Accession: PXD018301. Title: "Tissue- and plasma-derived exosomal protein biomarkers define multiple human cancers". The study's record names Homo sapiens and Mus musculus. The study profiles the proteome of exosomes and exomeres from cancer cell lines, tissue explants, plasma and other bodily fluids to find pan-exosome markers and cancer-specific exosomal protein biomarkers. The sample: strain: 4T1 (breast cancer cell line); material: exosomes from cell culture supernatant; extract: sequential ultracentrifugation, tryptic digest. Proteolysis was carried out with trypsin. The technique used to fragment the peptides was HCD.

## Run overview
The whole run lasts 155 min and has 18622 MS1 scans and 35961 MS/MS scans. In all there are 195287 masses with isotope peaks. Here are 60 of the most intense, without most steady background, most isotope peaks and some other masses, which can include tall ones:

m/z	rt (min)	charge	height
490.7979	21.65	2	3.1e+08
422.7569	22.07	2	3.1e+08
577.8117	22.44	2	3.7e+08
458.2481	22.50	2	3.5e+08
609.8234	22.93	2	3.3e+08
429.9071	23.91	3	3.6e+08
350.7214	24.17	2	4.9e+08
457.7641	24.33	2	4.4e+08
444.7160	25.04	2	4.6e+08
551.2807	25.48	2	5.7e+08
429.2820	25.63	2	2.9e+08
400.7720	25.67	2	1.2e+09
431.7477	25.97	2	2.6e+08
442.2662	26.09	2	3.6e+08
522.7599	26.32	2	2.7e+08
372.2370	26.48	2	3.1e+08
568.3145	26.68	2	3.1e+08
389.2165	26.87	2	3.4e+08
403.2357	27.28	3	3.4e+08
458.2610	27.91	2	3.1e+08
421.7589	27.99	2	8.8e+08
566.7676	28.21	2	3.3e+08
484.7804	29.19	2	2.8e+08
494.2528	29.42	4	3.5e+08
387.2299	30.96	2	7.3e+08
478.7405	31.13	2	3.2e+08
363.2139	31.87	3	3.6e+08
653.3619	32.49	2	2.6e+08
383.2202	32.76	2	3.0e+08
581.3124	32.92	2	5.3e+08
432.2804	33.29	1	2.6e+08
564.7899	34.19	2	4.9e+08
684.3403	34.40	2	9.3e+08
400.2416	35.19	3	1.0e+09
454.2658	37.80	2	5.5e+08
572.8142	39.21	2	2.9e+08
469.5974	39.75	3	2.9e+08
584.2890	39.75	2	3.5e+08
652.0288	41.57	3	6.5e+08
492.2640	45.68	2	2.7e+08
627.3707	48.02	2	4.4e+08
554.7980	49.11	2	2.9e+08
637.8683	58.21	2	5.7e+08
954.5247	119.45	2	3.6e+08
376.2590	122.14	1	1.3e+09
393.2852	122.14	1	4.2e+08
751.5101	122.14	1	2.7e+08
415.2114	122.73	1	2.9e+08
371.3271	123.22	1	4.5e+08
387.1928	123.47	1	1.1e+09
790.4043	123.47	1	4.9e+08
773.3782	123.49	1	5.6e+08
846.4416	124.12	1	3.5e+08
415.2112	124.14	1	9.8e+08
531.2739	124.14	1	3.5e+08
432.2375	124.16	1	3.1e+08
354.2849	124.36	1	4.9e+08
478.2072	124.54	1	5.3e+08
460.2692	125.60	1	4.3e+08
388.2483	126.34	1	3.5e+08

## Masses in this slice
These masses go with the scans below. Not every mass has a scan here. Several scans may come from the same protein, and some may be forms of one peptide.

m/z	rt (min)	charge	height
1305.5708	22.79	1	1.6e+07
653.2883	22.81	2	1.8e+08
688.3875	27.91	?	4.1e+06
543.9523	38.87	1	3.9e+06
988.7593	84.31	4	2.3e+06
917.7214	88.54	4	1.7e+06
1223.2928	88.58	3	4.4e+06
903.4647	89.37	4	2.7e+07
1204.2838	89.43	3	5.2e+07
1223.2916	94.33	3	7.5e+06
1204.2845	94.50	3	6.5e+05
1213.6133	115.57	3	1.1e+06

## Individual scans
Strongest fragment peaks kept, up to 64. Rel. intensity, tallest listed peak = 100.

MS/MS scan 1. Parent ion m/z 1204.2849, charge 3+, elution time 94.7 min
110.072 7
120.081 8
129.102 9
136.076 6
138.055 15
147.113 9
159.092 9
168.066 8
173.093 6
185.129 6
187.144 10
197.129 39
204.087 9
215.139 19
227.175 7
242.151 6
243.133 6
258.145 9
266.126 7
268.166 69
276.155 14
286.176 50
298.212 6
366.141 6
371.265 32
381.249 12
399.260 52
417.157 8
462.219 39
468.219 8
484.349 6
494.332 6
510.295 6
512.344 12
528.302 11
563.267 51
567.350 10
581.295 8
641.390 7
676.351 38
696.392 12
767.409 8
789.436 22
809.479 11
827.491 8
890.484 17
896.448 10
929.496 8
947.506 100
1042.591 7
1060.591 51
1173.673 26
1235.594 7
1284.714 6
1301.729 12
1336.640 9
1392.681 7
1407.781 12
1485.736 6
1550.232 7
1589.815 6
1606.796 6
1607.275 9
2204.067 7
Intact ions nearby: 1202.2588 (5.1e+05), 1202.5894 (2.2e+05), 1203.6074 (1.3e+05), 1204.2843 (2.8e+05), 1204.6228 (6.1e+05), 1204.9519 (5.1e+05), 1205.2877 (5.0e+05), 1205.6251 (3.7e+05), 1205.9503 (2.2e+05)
Top hit: LTALIESVLTTHQPTWDDC(cam)QQLLGTLLTGEEK [99%]
From: Gag-Pol polyprotein (A0A240FAT1)
Fragment matches:
mz,ion
147.113,y1+
276.155,y2+
462.219,y4+
563.267,y5+
676.351,y6+
789.436,y7+
890.484,y8+
947.506,y9+
1060.591,y10+
1173.673,y11+
1301.729,y12+
1589.815,y14+
2204.067,y19+
1392.681,y24++
1485.736,y26++
1606.796,y28++
215.139,b2+
286.176,b3+
399.260,b4+
512.344,b5+
641.390,b6+
827.491,b8+
1407.781,b13+
129.102,y1-H2O+
258.145,y2-H2O+
929.496,y9-H2O+
1284.714,y12-NH3+
197.129,b2-H2O+
268.166,b3-H2O+
381.249,b4-H2O+
494.332,b5-H2O+
809.479,b8-H2O+
187.144,a2+
371.265,a4+
484.349,a5+
173.093,int. TA
185.129,int. AL
227.175,int. LI
242.151,int. QL
243.133,int. IE
266.126,int. HQ
298.212,int. ALI
417.157,int. C(cam)QQ
468.219,int. TTHQ
110.072,immonium H
159.092,immonium W

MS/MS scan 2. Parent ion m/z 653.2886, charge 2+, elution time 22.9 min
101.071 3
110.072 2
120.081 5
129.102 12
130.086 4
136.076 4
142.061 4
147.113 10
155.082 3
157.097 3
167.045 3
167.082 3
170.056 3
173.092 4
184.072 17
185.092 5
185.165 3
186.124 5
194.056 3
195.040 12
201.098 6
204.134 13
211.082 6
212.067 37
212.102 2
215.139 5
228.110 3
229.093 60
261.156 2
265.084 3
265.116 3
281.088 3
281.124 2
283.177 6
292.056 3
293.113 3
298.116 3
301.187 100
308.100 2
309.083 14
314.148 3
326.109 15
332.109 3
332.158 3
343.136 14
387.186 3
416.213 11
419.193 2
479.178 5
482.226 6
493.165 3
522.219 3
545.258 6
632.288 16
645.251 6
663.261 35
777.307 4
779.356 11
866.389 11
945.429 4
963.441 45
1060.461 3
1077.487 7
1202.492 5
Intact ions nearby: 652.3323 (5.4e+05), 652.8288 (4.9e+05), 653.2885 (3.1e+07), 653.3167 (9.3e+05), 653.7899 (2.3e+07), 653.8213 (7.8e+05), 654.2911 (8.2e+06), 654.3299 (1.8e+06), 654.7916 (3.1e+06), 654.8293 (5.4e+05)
Top hit: NNNPSFSEDPGK [99%]
From: Gag-Pol polyprotein (A0A240FAT1)
Fragment matches:
mz,ion
147.113,y1+
204.134,y2+
301.187,y3+
416.213,y4+
545.258,y5+
632.288,y6+
779.356,y7+
866.389,y8+
963.441,y9+
482.226,y9++
1077.487,y10+
229.093,b2+
343.136,b3+
129.102,y1-H2O+
130.086,y1-NH3+
186.124,y2-H2O+
283.177,y3-H2O+
945.429,y9-H2O+
1060.461,y10-NH3+
211.082,b2-H2O+
212.067,b2-NH3+
326.109,b3-NH3+
201.098,a2+
155.082,int. PG
157.097,int. PS-CO
167.082,int. PS-H2O
185.092,int. PS
212.102,int. NP
314.148,int. PSF-H2O
332.109,int. SED
332.158,int. PSF
419.193,int. PSFS
479.178,int. FSED
663.261,int. PSFSED
120.081,immonium F

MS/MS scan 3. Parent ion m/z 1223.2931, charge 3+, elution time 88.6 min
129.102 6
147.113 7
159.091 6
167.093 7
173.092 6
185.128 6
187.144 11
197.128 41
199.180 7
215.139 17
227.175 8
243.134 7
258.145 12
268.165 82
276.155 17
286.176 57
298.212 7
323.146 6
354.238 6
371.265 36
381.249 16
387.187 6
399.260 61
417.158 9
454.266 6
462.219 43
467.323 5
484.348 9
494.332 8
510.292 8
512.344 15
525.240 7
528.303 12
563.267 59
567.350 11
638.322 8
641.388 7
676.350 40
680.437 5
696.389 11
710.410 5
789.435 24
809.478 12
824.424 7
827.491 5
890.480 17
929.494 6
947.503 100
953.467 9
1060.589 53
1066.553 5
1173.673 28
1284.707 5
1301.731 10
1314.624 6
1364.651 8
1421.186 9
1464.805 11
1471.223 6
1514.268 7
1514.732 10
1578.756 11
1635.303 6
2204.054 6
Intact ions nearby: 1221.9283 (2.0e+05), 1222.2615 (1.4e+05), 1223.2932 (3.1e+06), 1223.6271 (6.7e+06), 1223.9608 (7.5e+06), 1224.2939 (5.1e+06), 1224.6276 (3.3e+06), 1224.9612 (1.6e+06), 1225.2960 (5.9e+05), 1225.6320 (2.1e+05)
Against scan 1, this peptide measures about 57.02 Da heavier. The peaks in common include scan 1's y6+, y7+, y8+, y9+, y10+, y11+, y12+ and y19+. Moved by the same mass, divided by the ion's charge: that scan's b13+ to 1464.805, y24++ to 1421.186, y28++ to 1635.303.
Top hit: LTALIESVLTTH(cam)QPTWDDC(cam)QQLLGTLLTGEEK [70%]
From: Gag-Pol polyprotein (A0A240FAT1), if the peptide is right
Fragment matches:
mz,ion
147.113,y1+
276.155,y2+
462.219,y4+
563.267,y5+
676.350,y6+
789.435,y7+
890.480,y8+
947.503,y9+
1060.589,y10+
1173.673,y11+
1301.731,y12+
2204.054,y19+
1364.651,y23++
1421.186,y24++
1578.756,y27++
1635.303,y28++
215.139,b2+
286.176,b3+
399.260,b4+
512.344,b5+
641.388,b6+
827.491,b8+
1464.805,b13+
129.102,y1-H2O+
258.145,y2-H2O+
387.187,y3-H2O+
929.494,y9-H2O+
1284.707,y12-NH3+
197.128,b2-H2O+
268.165,b3-H2O+
381.249,b4-H2O+
494.332,b5-H2O+
710.410,b7-H2O+
809.478,b8-H2O+
187.144,a2+
371.265,a4+
484.348,a5+
173.092,int. TA
185.128,int. AL
199.180,int. LI-CO
227.175,int. LI
243.134,int. IE
298.212,int. ALI
323.146,int. H(cam)Q
417.158,int. C(cam)QQ
525.240,int. TTH(cam)Q
159.091,immonium W

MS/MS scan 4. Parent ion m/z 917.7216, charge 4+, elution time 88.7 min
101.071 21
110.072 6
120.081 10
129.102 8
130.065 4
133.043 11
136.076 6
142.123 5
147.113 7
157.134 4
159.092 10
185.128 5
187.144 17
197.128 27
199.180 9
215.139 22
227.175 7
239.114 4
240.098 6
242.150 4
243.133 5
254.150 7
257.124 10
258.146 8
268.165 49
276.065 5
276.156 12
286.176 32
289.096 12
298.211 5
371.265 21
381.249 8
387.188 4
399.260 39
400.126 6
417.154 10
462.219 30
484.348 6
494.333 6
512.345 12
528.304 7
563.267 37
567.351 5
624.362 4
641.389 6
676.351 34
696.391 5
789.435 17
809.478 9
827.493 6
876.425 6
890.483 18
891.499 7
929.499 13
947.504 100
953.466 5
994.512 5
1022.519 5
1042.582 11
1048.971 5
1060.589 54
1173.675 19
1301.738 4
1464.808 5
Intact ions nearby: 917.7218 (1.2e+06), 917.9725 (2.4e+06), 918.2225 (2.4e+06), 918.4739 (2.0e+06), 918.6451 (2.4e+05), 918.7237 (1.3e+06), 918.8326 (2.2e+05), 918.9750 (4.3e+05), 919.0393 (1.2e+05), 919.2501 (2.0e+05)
Compared with scan 1, this peptide measures about 57.02 Da heavier. Shared peaks include that scan's y5+, y6+, y7+, y8+, y9+, y10+, y11+ and y12+. Moved by the same mass: scan 1's b13+ to 1464.808.
Top hit: LTALIESVLTTH(cam)QPTWDDC(cam)QQLLGTLLTGEEK [60%]
From: Gag-Pol polyprotein (A0A240FAT1), if the peptide is right
Fragment matches:
mz,ion
147.113,y1+
276.156,y2+
462.219,y4+
563.267,y5+
676.351,y6+
789.435,y7+
890.483,y8+
947.504,y9+
1060.589,y10+
1173.675,y11+
1301.738,y12+
876.425,y22+++
215.139,b2+
286.176,b3+
399.260,b4+
512.345,b5+
641.389,b6+
827.493,b8+
1464.808,b13+
129.102,y1-H2O+
258.146,y2-H2O+
387.188,y3-H2O+
929.499,y9-H2O+
1042.582,y10-H2O+
197.128,b2-H2O+
268.165,b3-H2O+
381.249,b4-H2O+
494.333,b5-H2O+
809.478,b8-H2O+
187.144,a2+
371.265,a4+
484.348,a5+
157.134,int. AL-CO
185.128,int. AL
199.180,int. LI-CO
227.175,int. LI
242.150,int. QL
243.133,int. IE
257.124,int. QQ
276.065,int. DC(cam)
289.096,int. C(cam)Q
298.211,int. ALI
417.154,int. C(cam)QQ
101.071,immonium Q
110.072,immonium H
133.043,immonium C(cam)
159.092,immonium W

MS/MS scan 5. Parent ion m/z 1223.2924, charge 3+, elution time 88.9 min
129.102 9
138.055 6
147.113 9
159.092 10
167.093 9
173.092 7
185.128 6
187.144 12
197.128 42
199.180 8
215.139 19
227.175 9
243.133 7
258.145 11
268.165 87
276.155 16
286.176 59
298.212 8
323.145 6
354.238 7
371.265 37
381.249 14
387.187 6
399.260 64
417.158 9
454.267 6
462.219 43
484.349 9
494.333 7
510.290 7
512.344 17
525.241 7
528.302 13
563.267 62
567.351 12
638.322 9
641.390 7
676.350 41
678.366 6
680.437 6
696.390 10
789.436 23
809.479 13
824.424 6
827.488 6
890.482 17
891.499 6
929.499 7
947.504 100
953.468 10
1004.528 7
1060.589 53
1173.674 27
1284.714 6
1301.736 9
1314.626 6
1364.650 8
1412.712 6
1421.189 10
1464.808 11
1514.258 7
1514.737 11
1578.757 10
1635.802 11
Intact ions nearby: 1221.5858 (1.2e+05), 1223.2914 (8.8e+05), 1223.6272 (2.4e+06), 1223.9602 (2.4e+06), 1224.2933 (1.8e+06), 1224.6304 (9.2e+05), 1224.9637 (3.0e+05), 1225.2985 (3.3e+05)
Relative to scan 1, this peptide measures about 57.02 Da heavier. Recurring here: scan 1's y5+, y6+, y7+, y8+, y9+, y10+, y11+ and y12+. Moved by the same mass, divided by the ion's charge: scan 1's b13+ to 1464.808, y24++ to 1421.189.
Top hit: LTALIESVLTTH(cam)QPTWDDC(cam)QQLLGTLLTGEEK [65%]
From: Gag-Pol polyprotein (A0A240FAT1), if the peptide is right
Fragment matches:
mz,ion
147.113,y1+
276.155,y2+
462.219,y4+
563.267,y5+
676.350,y6+
789.436,y7+
890.482,y8+
947.504,y9+
1060.589,y10+
1173.674,y11+
1301.736,y12+
1364.650,y23++
1421.189,y24++
1578.757,y27++
215.139,b2+
286.176,b3+
399.260,b4+
512.344,b5+
641.390,b6+
827.488,b8+
1464.808,b13+
129.102,y1-H2O+
258.145,y2-H2O+
387.187,y3-H2O+
929.499,y9-H2O+
1284.714,y12-NH3+
197.128,b2-H2O+
268.165,b3-H2O+
381.249,b4-H2O+
494.333,b5-H2O+
809.479,b8-H2O+
187.144,a2+
371.265,a4+
484.349,a5+
173.092,int. TA
185.128,int. AL
199.180,int. LI-CO
227.175,int. LI
243.133,int. IE
298.212,int. ALI
323.145,int. H(cam)Q
417.158,int. C(cam)QQ
525.241,int. TTH(cam)Q
159.092,immonium W

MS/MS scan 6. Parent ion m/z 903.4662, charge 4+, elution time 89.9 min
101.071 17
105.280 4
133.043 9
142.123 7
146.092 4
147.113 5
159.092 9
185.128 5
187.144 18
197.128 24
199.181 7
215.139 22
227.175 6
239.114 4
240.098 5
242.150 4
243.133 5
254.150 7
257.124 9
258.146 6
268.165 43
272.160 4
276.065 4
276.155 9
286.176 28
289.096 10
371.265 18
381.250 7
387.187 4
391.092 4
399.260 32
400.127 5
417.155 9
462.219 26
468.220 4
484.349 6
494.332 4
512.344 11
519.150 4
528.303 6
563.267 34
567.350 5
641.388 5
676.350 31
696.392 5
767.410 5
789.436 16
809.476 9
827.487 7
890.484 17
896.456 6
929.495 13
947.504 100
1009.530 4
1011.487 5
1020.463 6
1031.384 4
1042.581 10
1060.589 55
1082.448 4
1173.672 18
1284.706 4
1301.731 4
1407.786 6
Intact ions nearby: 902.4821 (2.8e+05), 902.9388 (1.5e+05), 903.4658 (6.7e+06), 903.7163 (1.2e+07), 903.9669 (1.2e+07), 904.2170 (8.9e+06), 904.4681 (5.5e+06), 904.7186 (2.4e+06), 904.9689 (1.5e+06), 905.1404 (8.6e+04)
The same neutral mass as scan 1, in a different charge state, but 5 min earlier. Recurring here: that scan's y5+, y6+, y7+, y8+, y9+, y10+, y11+ and y12+.
Top hit: LTALIESVLTTHQPTWDDC(cam)QQLLGTLLTGEEK [99%]
From: Gag-Pol polyprotein (A0A240FAT1)
Fragment matches:
mz,ion
147.113,y1+
276.155,y2+
462.219,y4+
563.267,y5+
676.350,y6+
789.436,y7+
890.484,y8+
947.504,y9+
1060.589,y10+
1173.672,y11+
1301.731,y12+
215.139,b2+
286.176,b3+
399.260,b4+
512.344,b5+
641.388,b6+
827.487,b8+
1407.786,b13+
258.146,y2-H2O+
387.187,y3-H2O+
929.495,y9-H2O+
1042.581,y10-H2O+
1284.706,y12-NH3+
197.128,b2-H2O+
268.165,b3-H2O+
381.250,b4-H2O+
494.332,b5-H2O+
809.476,b8-H2O+
187.144,a2+
371.265,a4+
484.349,a5+
185.128,int. AL
199.181,int. LI-CO
227.175,int. LI
239.114,int. TH
242.150,int. QL
243.133,int. IE
254.150,int. LGT-H2O
257.124,int. QQ
272.160,int. LGT
276.065,int. DC(cam)
289.096,int. C(cam)Q
391.092,int. DDC(cam)
417.155,int. C(cam)QQ
468.220,int. TTHQ
519.150,int. DDC(cam)Q
101.071,immonium Q
133.043,immonium C(cam)
159.092,immonium W

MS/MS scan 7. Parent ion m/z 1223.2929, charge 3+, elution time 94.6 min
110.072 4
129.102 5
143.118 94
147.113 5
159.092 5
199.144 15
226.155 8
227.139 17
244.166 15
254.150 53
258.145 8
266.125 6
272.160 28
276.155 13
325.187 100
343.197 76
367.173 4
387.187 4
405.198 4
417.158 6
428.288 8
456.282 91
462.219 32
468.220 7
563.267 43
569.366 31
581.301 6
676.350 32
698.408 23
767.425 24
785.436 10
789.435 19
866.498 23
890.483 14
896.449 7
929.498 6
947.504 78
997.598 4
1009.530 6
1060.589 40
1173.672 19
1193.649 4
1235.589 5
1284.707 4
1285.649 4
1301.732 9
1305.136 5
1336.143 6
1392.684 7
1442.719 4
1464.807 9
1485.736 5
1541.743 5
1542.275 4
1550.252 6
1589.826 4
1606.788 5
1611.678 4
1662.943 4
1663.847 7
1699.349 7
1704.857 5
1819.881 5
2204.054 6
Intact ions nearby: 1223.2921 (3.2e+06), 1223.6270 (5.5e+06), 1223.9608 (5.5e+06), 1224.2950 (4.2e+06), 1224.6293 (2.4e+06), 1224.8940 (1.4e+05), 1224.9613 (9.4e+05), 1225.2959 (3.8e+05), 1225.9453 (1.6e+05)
Against scan 6, the neutral mass is about 57.02 Da heavier. Shared peaks include that scan's y5+, y6+, y7+, y8+, y9+, y10+, y11+ and y12+. Moved by the same mass: scan 6's b2+ to 272.160, b3+ to 343.197, b4+ to 456.282, b5+ to 569.366, b6+ to 698.408.
Top hit: (cam)-LTALIESVLTTHQPTWDDC(cam)QQLLGTLLTGEEK [75%]
From: Gag-Pol polyprotein (A0A240FAT1), if the peptide is right
Fragment matches:
mz,ion
147.113,y1+
276.155,y2+
405.198,y3+
462.219,y4+
563.267,y5+
676.350,y6+
789.435,y7+
890.483,y8+
947.504,y9+
1060.589,y10+
1173.672,y11+
1301.732,y12+
1589.826,y14+
1704.857,y15+
1819.881,y16+
2204.054,y19+
1336.143,y23++
1392.684,y24++
1485.736,y26++
1550.252,y27++
1606.788,y28++
272.160,b2+
343.197,b3+
456.282,b4+
569.366,b5+
698.408,b6+
785.436,b7+
997.598,b9+
1464.807,b13+
129.102,y1-H2O+
258.145,y2-H2O+
387.187,y3-H2O+
929.498,y9-H2O+
1284.707,y12-NH3+
1541.743,y27-NH3++
254.150,b2-H2O+
325.187,b3-H2O+
767.425,b7-H2O+
866.498,b8-H2O+
143.118,a1+
244.166,a2+
428.288,a4+
266.125,int. HQ
367.173,int. THQ
417.158,int. C(cam)QQ
468.220,int. TTHQ
110.072,immonium H
159.092,immonium W

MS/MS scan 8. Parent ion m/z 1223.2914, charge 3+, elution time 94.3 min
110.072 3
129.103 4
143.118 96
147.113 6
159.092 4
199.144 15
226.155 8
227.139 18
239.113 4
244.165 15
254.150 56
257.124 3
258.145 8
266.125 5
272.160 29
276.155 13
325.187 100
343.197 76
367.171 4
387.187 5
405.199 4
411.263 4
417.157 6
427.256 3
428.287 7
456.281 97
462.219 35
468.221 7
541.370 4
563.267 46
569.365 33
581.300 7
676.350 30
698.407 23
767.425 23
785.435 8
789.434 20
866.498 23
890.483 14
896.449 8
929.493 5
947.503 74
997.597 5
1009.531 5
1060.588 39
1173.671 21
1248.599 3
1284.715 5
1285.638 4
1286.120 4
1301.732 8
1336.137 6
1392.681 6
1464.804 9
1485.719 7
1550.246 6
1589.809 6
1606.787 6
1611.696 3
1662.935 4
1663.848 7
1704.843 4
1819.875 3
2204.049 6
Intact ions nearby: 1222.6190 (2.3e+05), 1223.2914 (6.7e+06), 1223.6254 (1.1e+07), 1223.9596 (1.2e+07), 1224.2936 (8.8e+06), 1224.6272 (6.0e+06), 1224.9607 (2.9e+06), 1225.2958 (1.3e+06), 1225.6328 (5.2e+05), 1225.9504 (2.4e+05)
Relative to scan 6, this peptide measures about 57.02 Da heavier. Shared peaks include that scan's y5+, y6+, y7+, y8+, y9+, y10+, y11+ and y12+. Shifted by that mass: scan 6's b2+ to 272.160, b3+ to 343.197, b4+ to 456.281, b5+ to 569.365, b6+ to 698.407.
Top hit: (cam)-LTALIESVLTTHQPTWDDC(cam)QQLLGTLLTGEEK [75%]
From: Gag-Pol polyprotein (A0A240FAT1), if the peptide is right
Fragment matches:
mz,ion
147.113,y1+
276.155,y2+
405.199,y3+
462.219,y4+
563.267,y5+
676.350,y6+
789.434,y7+
890.483,y8+
947.503,y9+
1060.588,y10+
1173.671,y11+
1301.732,y12+
1589.809,y14+
1704.843,y15+
1819.875,y16+
2204.049,y19+
1336.137,y23++
1392.681,y24++
1485.719,y26++
1550.246,y27++
1606.787,y28++
272.160,b2+
343.197,b3+
456.281,b4+
569.365,b5+
698.407,b6+
785.435,b7+
997.597,b9+
1464.804,b13+
129.103,y1-H2O+
258.145,y2-H2O+
387.187,y3-H2O+
929.493,y9-H2O+
1284.715,y12-NH3+
254.150,b2-H2O+
325.187,b3-H2O+
767.425,b7-H2O+
866.498,b8-H2O+
143.118,a1+
244.165,a2+
428.287,a4+
541.370,a5+
239.113,int. TH
257.124,int. QQ
266.125,int. HQ
367.171,int. THQ
417.157,int. C(cam)QQ
427.256,int. ALIE
468.221,int. TTHQ
110.072,immonium H
159.092,immonium W

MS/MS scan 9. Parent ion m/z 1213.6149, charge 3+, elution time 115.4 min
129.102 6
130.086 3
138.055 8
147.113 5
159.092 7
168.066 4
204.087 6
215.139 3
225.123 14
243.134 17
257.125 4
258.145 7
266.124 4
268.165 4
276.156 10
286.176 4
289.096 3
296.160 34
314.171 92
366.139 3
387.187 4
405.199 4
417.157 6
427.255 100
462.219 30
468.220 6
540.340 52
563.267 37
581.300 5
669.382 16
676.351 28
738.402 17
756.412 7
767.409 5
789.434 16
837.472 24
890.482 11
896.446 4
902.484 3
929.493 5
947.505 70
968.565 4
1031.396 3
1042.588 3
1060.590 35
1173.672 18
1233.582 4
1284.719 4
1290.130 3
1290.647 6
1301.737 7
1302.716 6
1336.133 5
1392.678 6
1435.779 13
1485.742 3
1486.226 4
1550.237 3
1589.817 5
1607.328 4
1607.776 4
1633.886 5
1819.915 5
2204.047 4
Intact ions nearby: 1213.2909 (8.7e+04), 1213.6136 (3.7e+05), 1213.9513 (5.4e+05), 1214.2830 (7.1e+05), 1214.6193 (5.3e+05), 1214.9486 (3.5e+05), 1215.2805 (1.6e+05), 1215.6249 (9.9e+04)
Compared with scan 6, this peptide measures about 27.99 Da heavier. Shared peaks include scan 6's y5+, y6+, y7+, y8+, y9+, y10+, y11+ and y12+. Moved by the same mass: scan 6's b2+ to 243.134, b3+ to 314.171, b4+ to 427.255, b5+ to 540.340, b6+ to 669.382.
Top hit: (fo)-LTALIESVLTTHQPTWDDC(cam)QQLLGTLLTGEEK [90%]
From: Gag-Pol polyprotein (A0A240FAT1)
Fragment matches:
mz,ion
147.113,y1+
276.156,y2+
405.199,y3+
462.219,y4+
563.267,y5+
676.351,y6+
789.434,y7+
890.482,y8+
947.505,y9+
1060.590,y10+
1173.672,y11+
1301.737,y12+
1589.817,y14+
2204.047,y19+
1336.133,y23++
1392.678,y24++
1550.237,y27++
243.134,b2+
314.171,b3+
427.255,b4+
540.340,b5+
669.382,b6+
756.412,b7+
968.565,b9+
1435.779,b13+
1633.886,b15+
1233.582,b21++
1290.130,b22++
129.102,y1-H2O+
130.086,y1-NH3+
258.145,y2-H2O+
387.187,y3-H2O+
929.493,y9-H2O+
225.123,b2-H2O+
296.160,b3-H2O+
738.402,b7-H2O+
837.472,b8-H2O+
215.139,a2+
286.176,a3+
1819.915,p++
257.125,int. QQ
266.124,int. HQ
289.096,int. C(cam)Q
417.157,int. C(cam)QQ
468.220,int. TTHQ
159.092,immonium W

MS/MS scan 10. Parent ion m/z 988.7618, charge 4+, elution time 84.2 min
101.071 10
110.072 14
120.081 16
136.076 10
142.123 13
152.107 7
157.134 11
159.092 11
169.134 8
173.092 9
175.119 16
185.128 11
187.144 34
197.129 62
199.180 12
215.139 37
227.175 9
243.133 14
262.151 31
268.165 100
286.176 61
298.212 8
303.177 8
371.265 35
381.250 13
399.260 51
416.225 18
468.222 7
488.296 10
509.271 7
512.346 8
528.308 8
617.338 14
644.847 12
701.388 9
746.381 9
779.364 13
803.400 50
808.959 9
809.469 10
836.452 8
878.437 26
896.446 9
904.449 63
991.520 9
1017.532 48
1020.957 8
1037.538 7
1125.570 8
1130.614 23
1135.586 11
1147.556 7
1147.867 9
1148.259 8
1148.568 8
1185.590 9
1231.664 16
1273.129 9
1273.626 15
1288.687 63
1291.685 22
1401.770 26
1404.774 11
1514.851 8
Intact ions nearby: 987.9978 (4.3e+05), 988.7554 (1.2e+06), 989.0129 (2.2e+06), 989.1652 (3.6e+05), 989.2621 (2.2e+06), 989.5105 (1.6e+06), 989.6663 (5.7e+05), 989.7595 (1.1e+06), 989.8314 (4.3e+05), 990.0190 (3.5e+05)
Compared with scan 6, the neutral mass is about 341.18 Da heavier. Shared peaks include scan 6's b2+, b3+, b4+ and b5+. Shifted by that mass: that scan's y1+ to 488.296 (y3+ here), y2+ to 617.338 (y4+ here), y4+ to 803.400 (y6+ here), y5+ to 904.449 (y7+ here), y6+ to 1017.532 (y8+ here).
Top hit: LTALIESVLTTHQPTWDDC(cam)QQLLGTLLTGEEK(cam)QR [85%] / LTALIESVLTTHQPTWDDC(cam)QQLLGTLLTGEE(cam)KQR [5%]
These differ only in where the modification sits.
From: Gag-Pol polyprotein (A0A240FAT1)
Fragment matches (best match):
mz,ion
175.119,y1+
303.177,y2+
488.296,y3+
617.338,y4+
746.381,y5+
803.400,y6+
904.449,y7+
1017.532,y8+
509.271,y8++
1130.614,y9+
1231.664,y10+
1288.687,y11+
644.847,y11++
1401.770,y12+
701.388,y12++
1514.851,y13+
1273.129,y21++
1147.556,y29+++
215.139,b2+
286.176,b3+
399.260,b4+
512.346,b5+
197.129,b2-H2O+
268.165,b3-H2O+
381.250,b4-H2O+
187.144,a2+
371.265,a4+
157.134,int. AL-CO
173.092,int. TA
185.128,int. AL
199.180,int. LI-CO
227.175,int. LI
243.133,int. IE
298.212,int. ALI
468.222,int. TTHQ
101.071,immonium Q
110.072,immonium H
159.092,immonium W
1273.626,y21++ iso1

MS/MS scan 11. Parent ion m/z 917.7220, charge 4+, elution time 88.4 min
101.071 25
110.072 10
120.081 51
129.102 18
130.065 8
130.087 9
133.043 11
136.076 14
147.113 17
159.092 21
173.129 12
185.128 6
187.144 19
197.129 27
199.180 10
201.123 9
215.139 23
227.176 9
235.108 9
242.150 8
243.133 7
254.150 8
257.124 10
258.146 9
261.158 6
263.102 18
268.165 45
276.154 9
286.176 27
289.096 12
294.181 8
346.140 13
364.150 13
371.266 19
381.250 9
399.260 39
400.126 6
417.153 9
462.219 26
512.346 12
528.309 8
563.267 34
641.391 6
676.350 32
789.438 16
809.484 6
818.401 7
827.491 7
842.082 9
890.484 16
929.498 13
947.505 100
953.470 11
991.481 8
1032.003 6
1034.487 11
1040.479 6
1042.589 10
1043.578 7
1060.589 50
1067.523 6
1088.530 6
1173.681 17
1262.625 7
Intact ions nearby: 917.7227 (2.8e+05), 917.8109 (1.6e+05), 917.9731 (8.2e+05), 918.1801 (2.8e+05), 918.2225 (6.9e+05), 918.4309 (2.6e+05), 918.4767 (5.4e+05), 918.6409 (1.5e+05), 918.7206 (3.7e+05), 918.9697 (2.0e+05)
Top hit: no reliable match

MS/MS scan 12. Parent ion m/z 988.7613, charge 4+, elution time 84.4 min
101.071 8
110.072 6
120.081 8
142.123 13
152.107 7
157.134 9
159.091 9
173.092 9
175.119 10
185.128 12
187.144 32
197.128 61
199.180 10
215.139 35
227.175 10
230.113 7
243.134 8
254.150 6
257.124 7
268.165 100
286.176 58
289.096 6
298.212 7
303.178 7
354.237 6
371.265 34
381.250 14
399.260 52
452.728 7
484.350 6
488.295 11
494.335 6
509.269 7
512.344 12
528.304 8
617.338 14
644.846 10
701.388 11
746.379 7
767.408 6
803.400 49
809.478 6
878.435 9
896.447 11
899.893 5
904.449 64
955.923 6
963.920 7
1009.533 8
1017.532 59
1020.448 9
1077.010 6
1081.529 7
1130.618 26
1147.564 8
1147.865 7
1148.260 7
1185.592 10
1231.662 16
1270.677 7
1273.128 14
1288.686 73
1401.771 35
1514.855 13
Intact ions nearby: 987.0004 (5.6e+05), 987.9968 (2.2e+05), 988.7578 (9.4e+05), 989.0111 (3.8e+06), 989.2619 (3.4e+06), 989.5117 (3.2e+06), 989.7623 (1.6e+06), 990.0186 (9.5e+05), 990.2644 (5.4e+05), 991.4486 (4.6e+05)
Same precursor as scan 10 and at about the same time. Recurring here: scan 10's y10+, y11+, y11++, y12+, y12++, y13+, y21++ and y29+++.
Top hit: LTALIESVLTTHQPTWDDC(cam)QQLLGTLLTGEEK(cam)QR [85%] / LTALIESVLTTHQPTWDDC(cam)QQLLGTLLTGEE(cam)KQR [5%]
These differ only in where the modification sits.
From: Gag-Pol polyprotein (A0A240FAT1)
Fragment matches (best match):
mz,ion
175.119,y1+
303.178,y2+
488.295,y3+
617.338,y4+
746.379,y5+
803.400,y6+
904.449,y7+
452.728,y7++
1017.532,y8+
509.269,y8++
1130.618,y9+
1231.662,y10+
1288.686,y11+
644.846,y11++
1401.771,y12+
701.388,y12++
1514.855,y13+
1273.128,y21++
1147.564,y29+++
215.139,b2+
286.176,b3+
399.260,b4+
512.344,b5+
1270.677,y11-H2O+
197.128,b2-H2O+
268.165,b3-H2O+
381.250,b4-H2O+
494.335,b5-H2O+
809.478,b8-H2O+
187.144,a2+
371.265,a4+
484.350,a5+
157.134,int. AL-CO
173.092,int. TA
185.128,int. AL
199.180,int. LI-CO
227.175,int. LI
243.134,int. IE
257.124,int. QQ
289.096,int. C(cam)Q
298.212,int. ALI
101.071,immonium Q
110.072,immonium H
159.091,immonium W

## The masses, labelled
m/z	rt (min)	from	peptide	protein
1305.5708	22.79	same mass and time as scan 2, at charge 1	NNNPSFSEDPGK	Gag-Pol polyprotein (A0A240FAT1)
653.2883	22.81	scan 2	NNNPSFSEDPGK	Gag-Pol polyprotein (A0A240FAT1)
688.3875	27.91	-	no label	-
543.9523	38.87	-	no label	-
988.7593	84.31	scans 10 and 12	LTALIESVLTTHQPTWDDC(cam)QQLLGTLLTGEEK(cam)QR (site uncertain)	Gag-Pol polyprotein (A0A240FAT1)
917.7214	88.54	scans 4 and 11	LTALIESVLTTH(cam)QPTWDDC(cam)QQLLGTLLTGEEK (uncertain)	Gag-Pol polyprotein (A0A240FAT1), if the peptide is right
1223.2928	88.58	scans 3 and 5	LTALIESVLTTH(cam)QPTWDDC(cam)QQLLGTLLTGEEK (uncertain)	Gag-Pol polyprotein (A0A240FAT1), if the peptide is right
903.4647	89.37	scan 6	LTALIESVLTTHQPTWDDC(cam)QQLLGTLLTGEEK	Gag-Pol polyprotein (A0A240FAT1)
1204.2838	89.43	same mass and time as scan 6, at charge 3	LTALIESVLTTHQPTWDDC(cam)QQLLGTLLTGEEK	Gag-Pol polyprotein (A0A240FAT1)
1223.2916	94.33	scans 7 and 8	(cam)-LTALIESVLTTHQPTWDDC(cam)QQLLGTLLTGEEK (uncertain)	Gag-Pol polyprotein (A0A240FAT1), if the peptide is right
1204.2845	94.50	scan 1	LTALIESVLTTHQPTWDDC(cam)QQLLGTLLTGEEK	Gag-Pol polyprotein (A0A240FAT1)
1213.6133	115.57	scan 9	(fo)-LTALIESVLTTHQPTWDDC(cam)QQLLGTLLTGEEK	Gag-Pol polyprotein (A0A240FAT1)

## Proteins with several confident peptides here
- Scans 1, 2, 6, 9, 10 and 12: 3 peptides of Gag-Pol polyprotein (A0A240FAT1). These scans cover residues 239-284 of its 1734 residues. Scans 3, 4, 5, 7 and 8 may belong here too.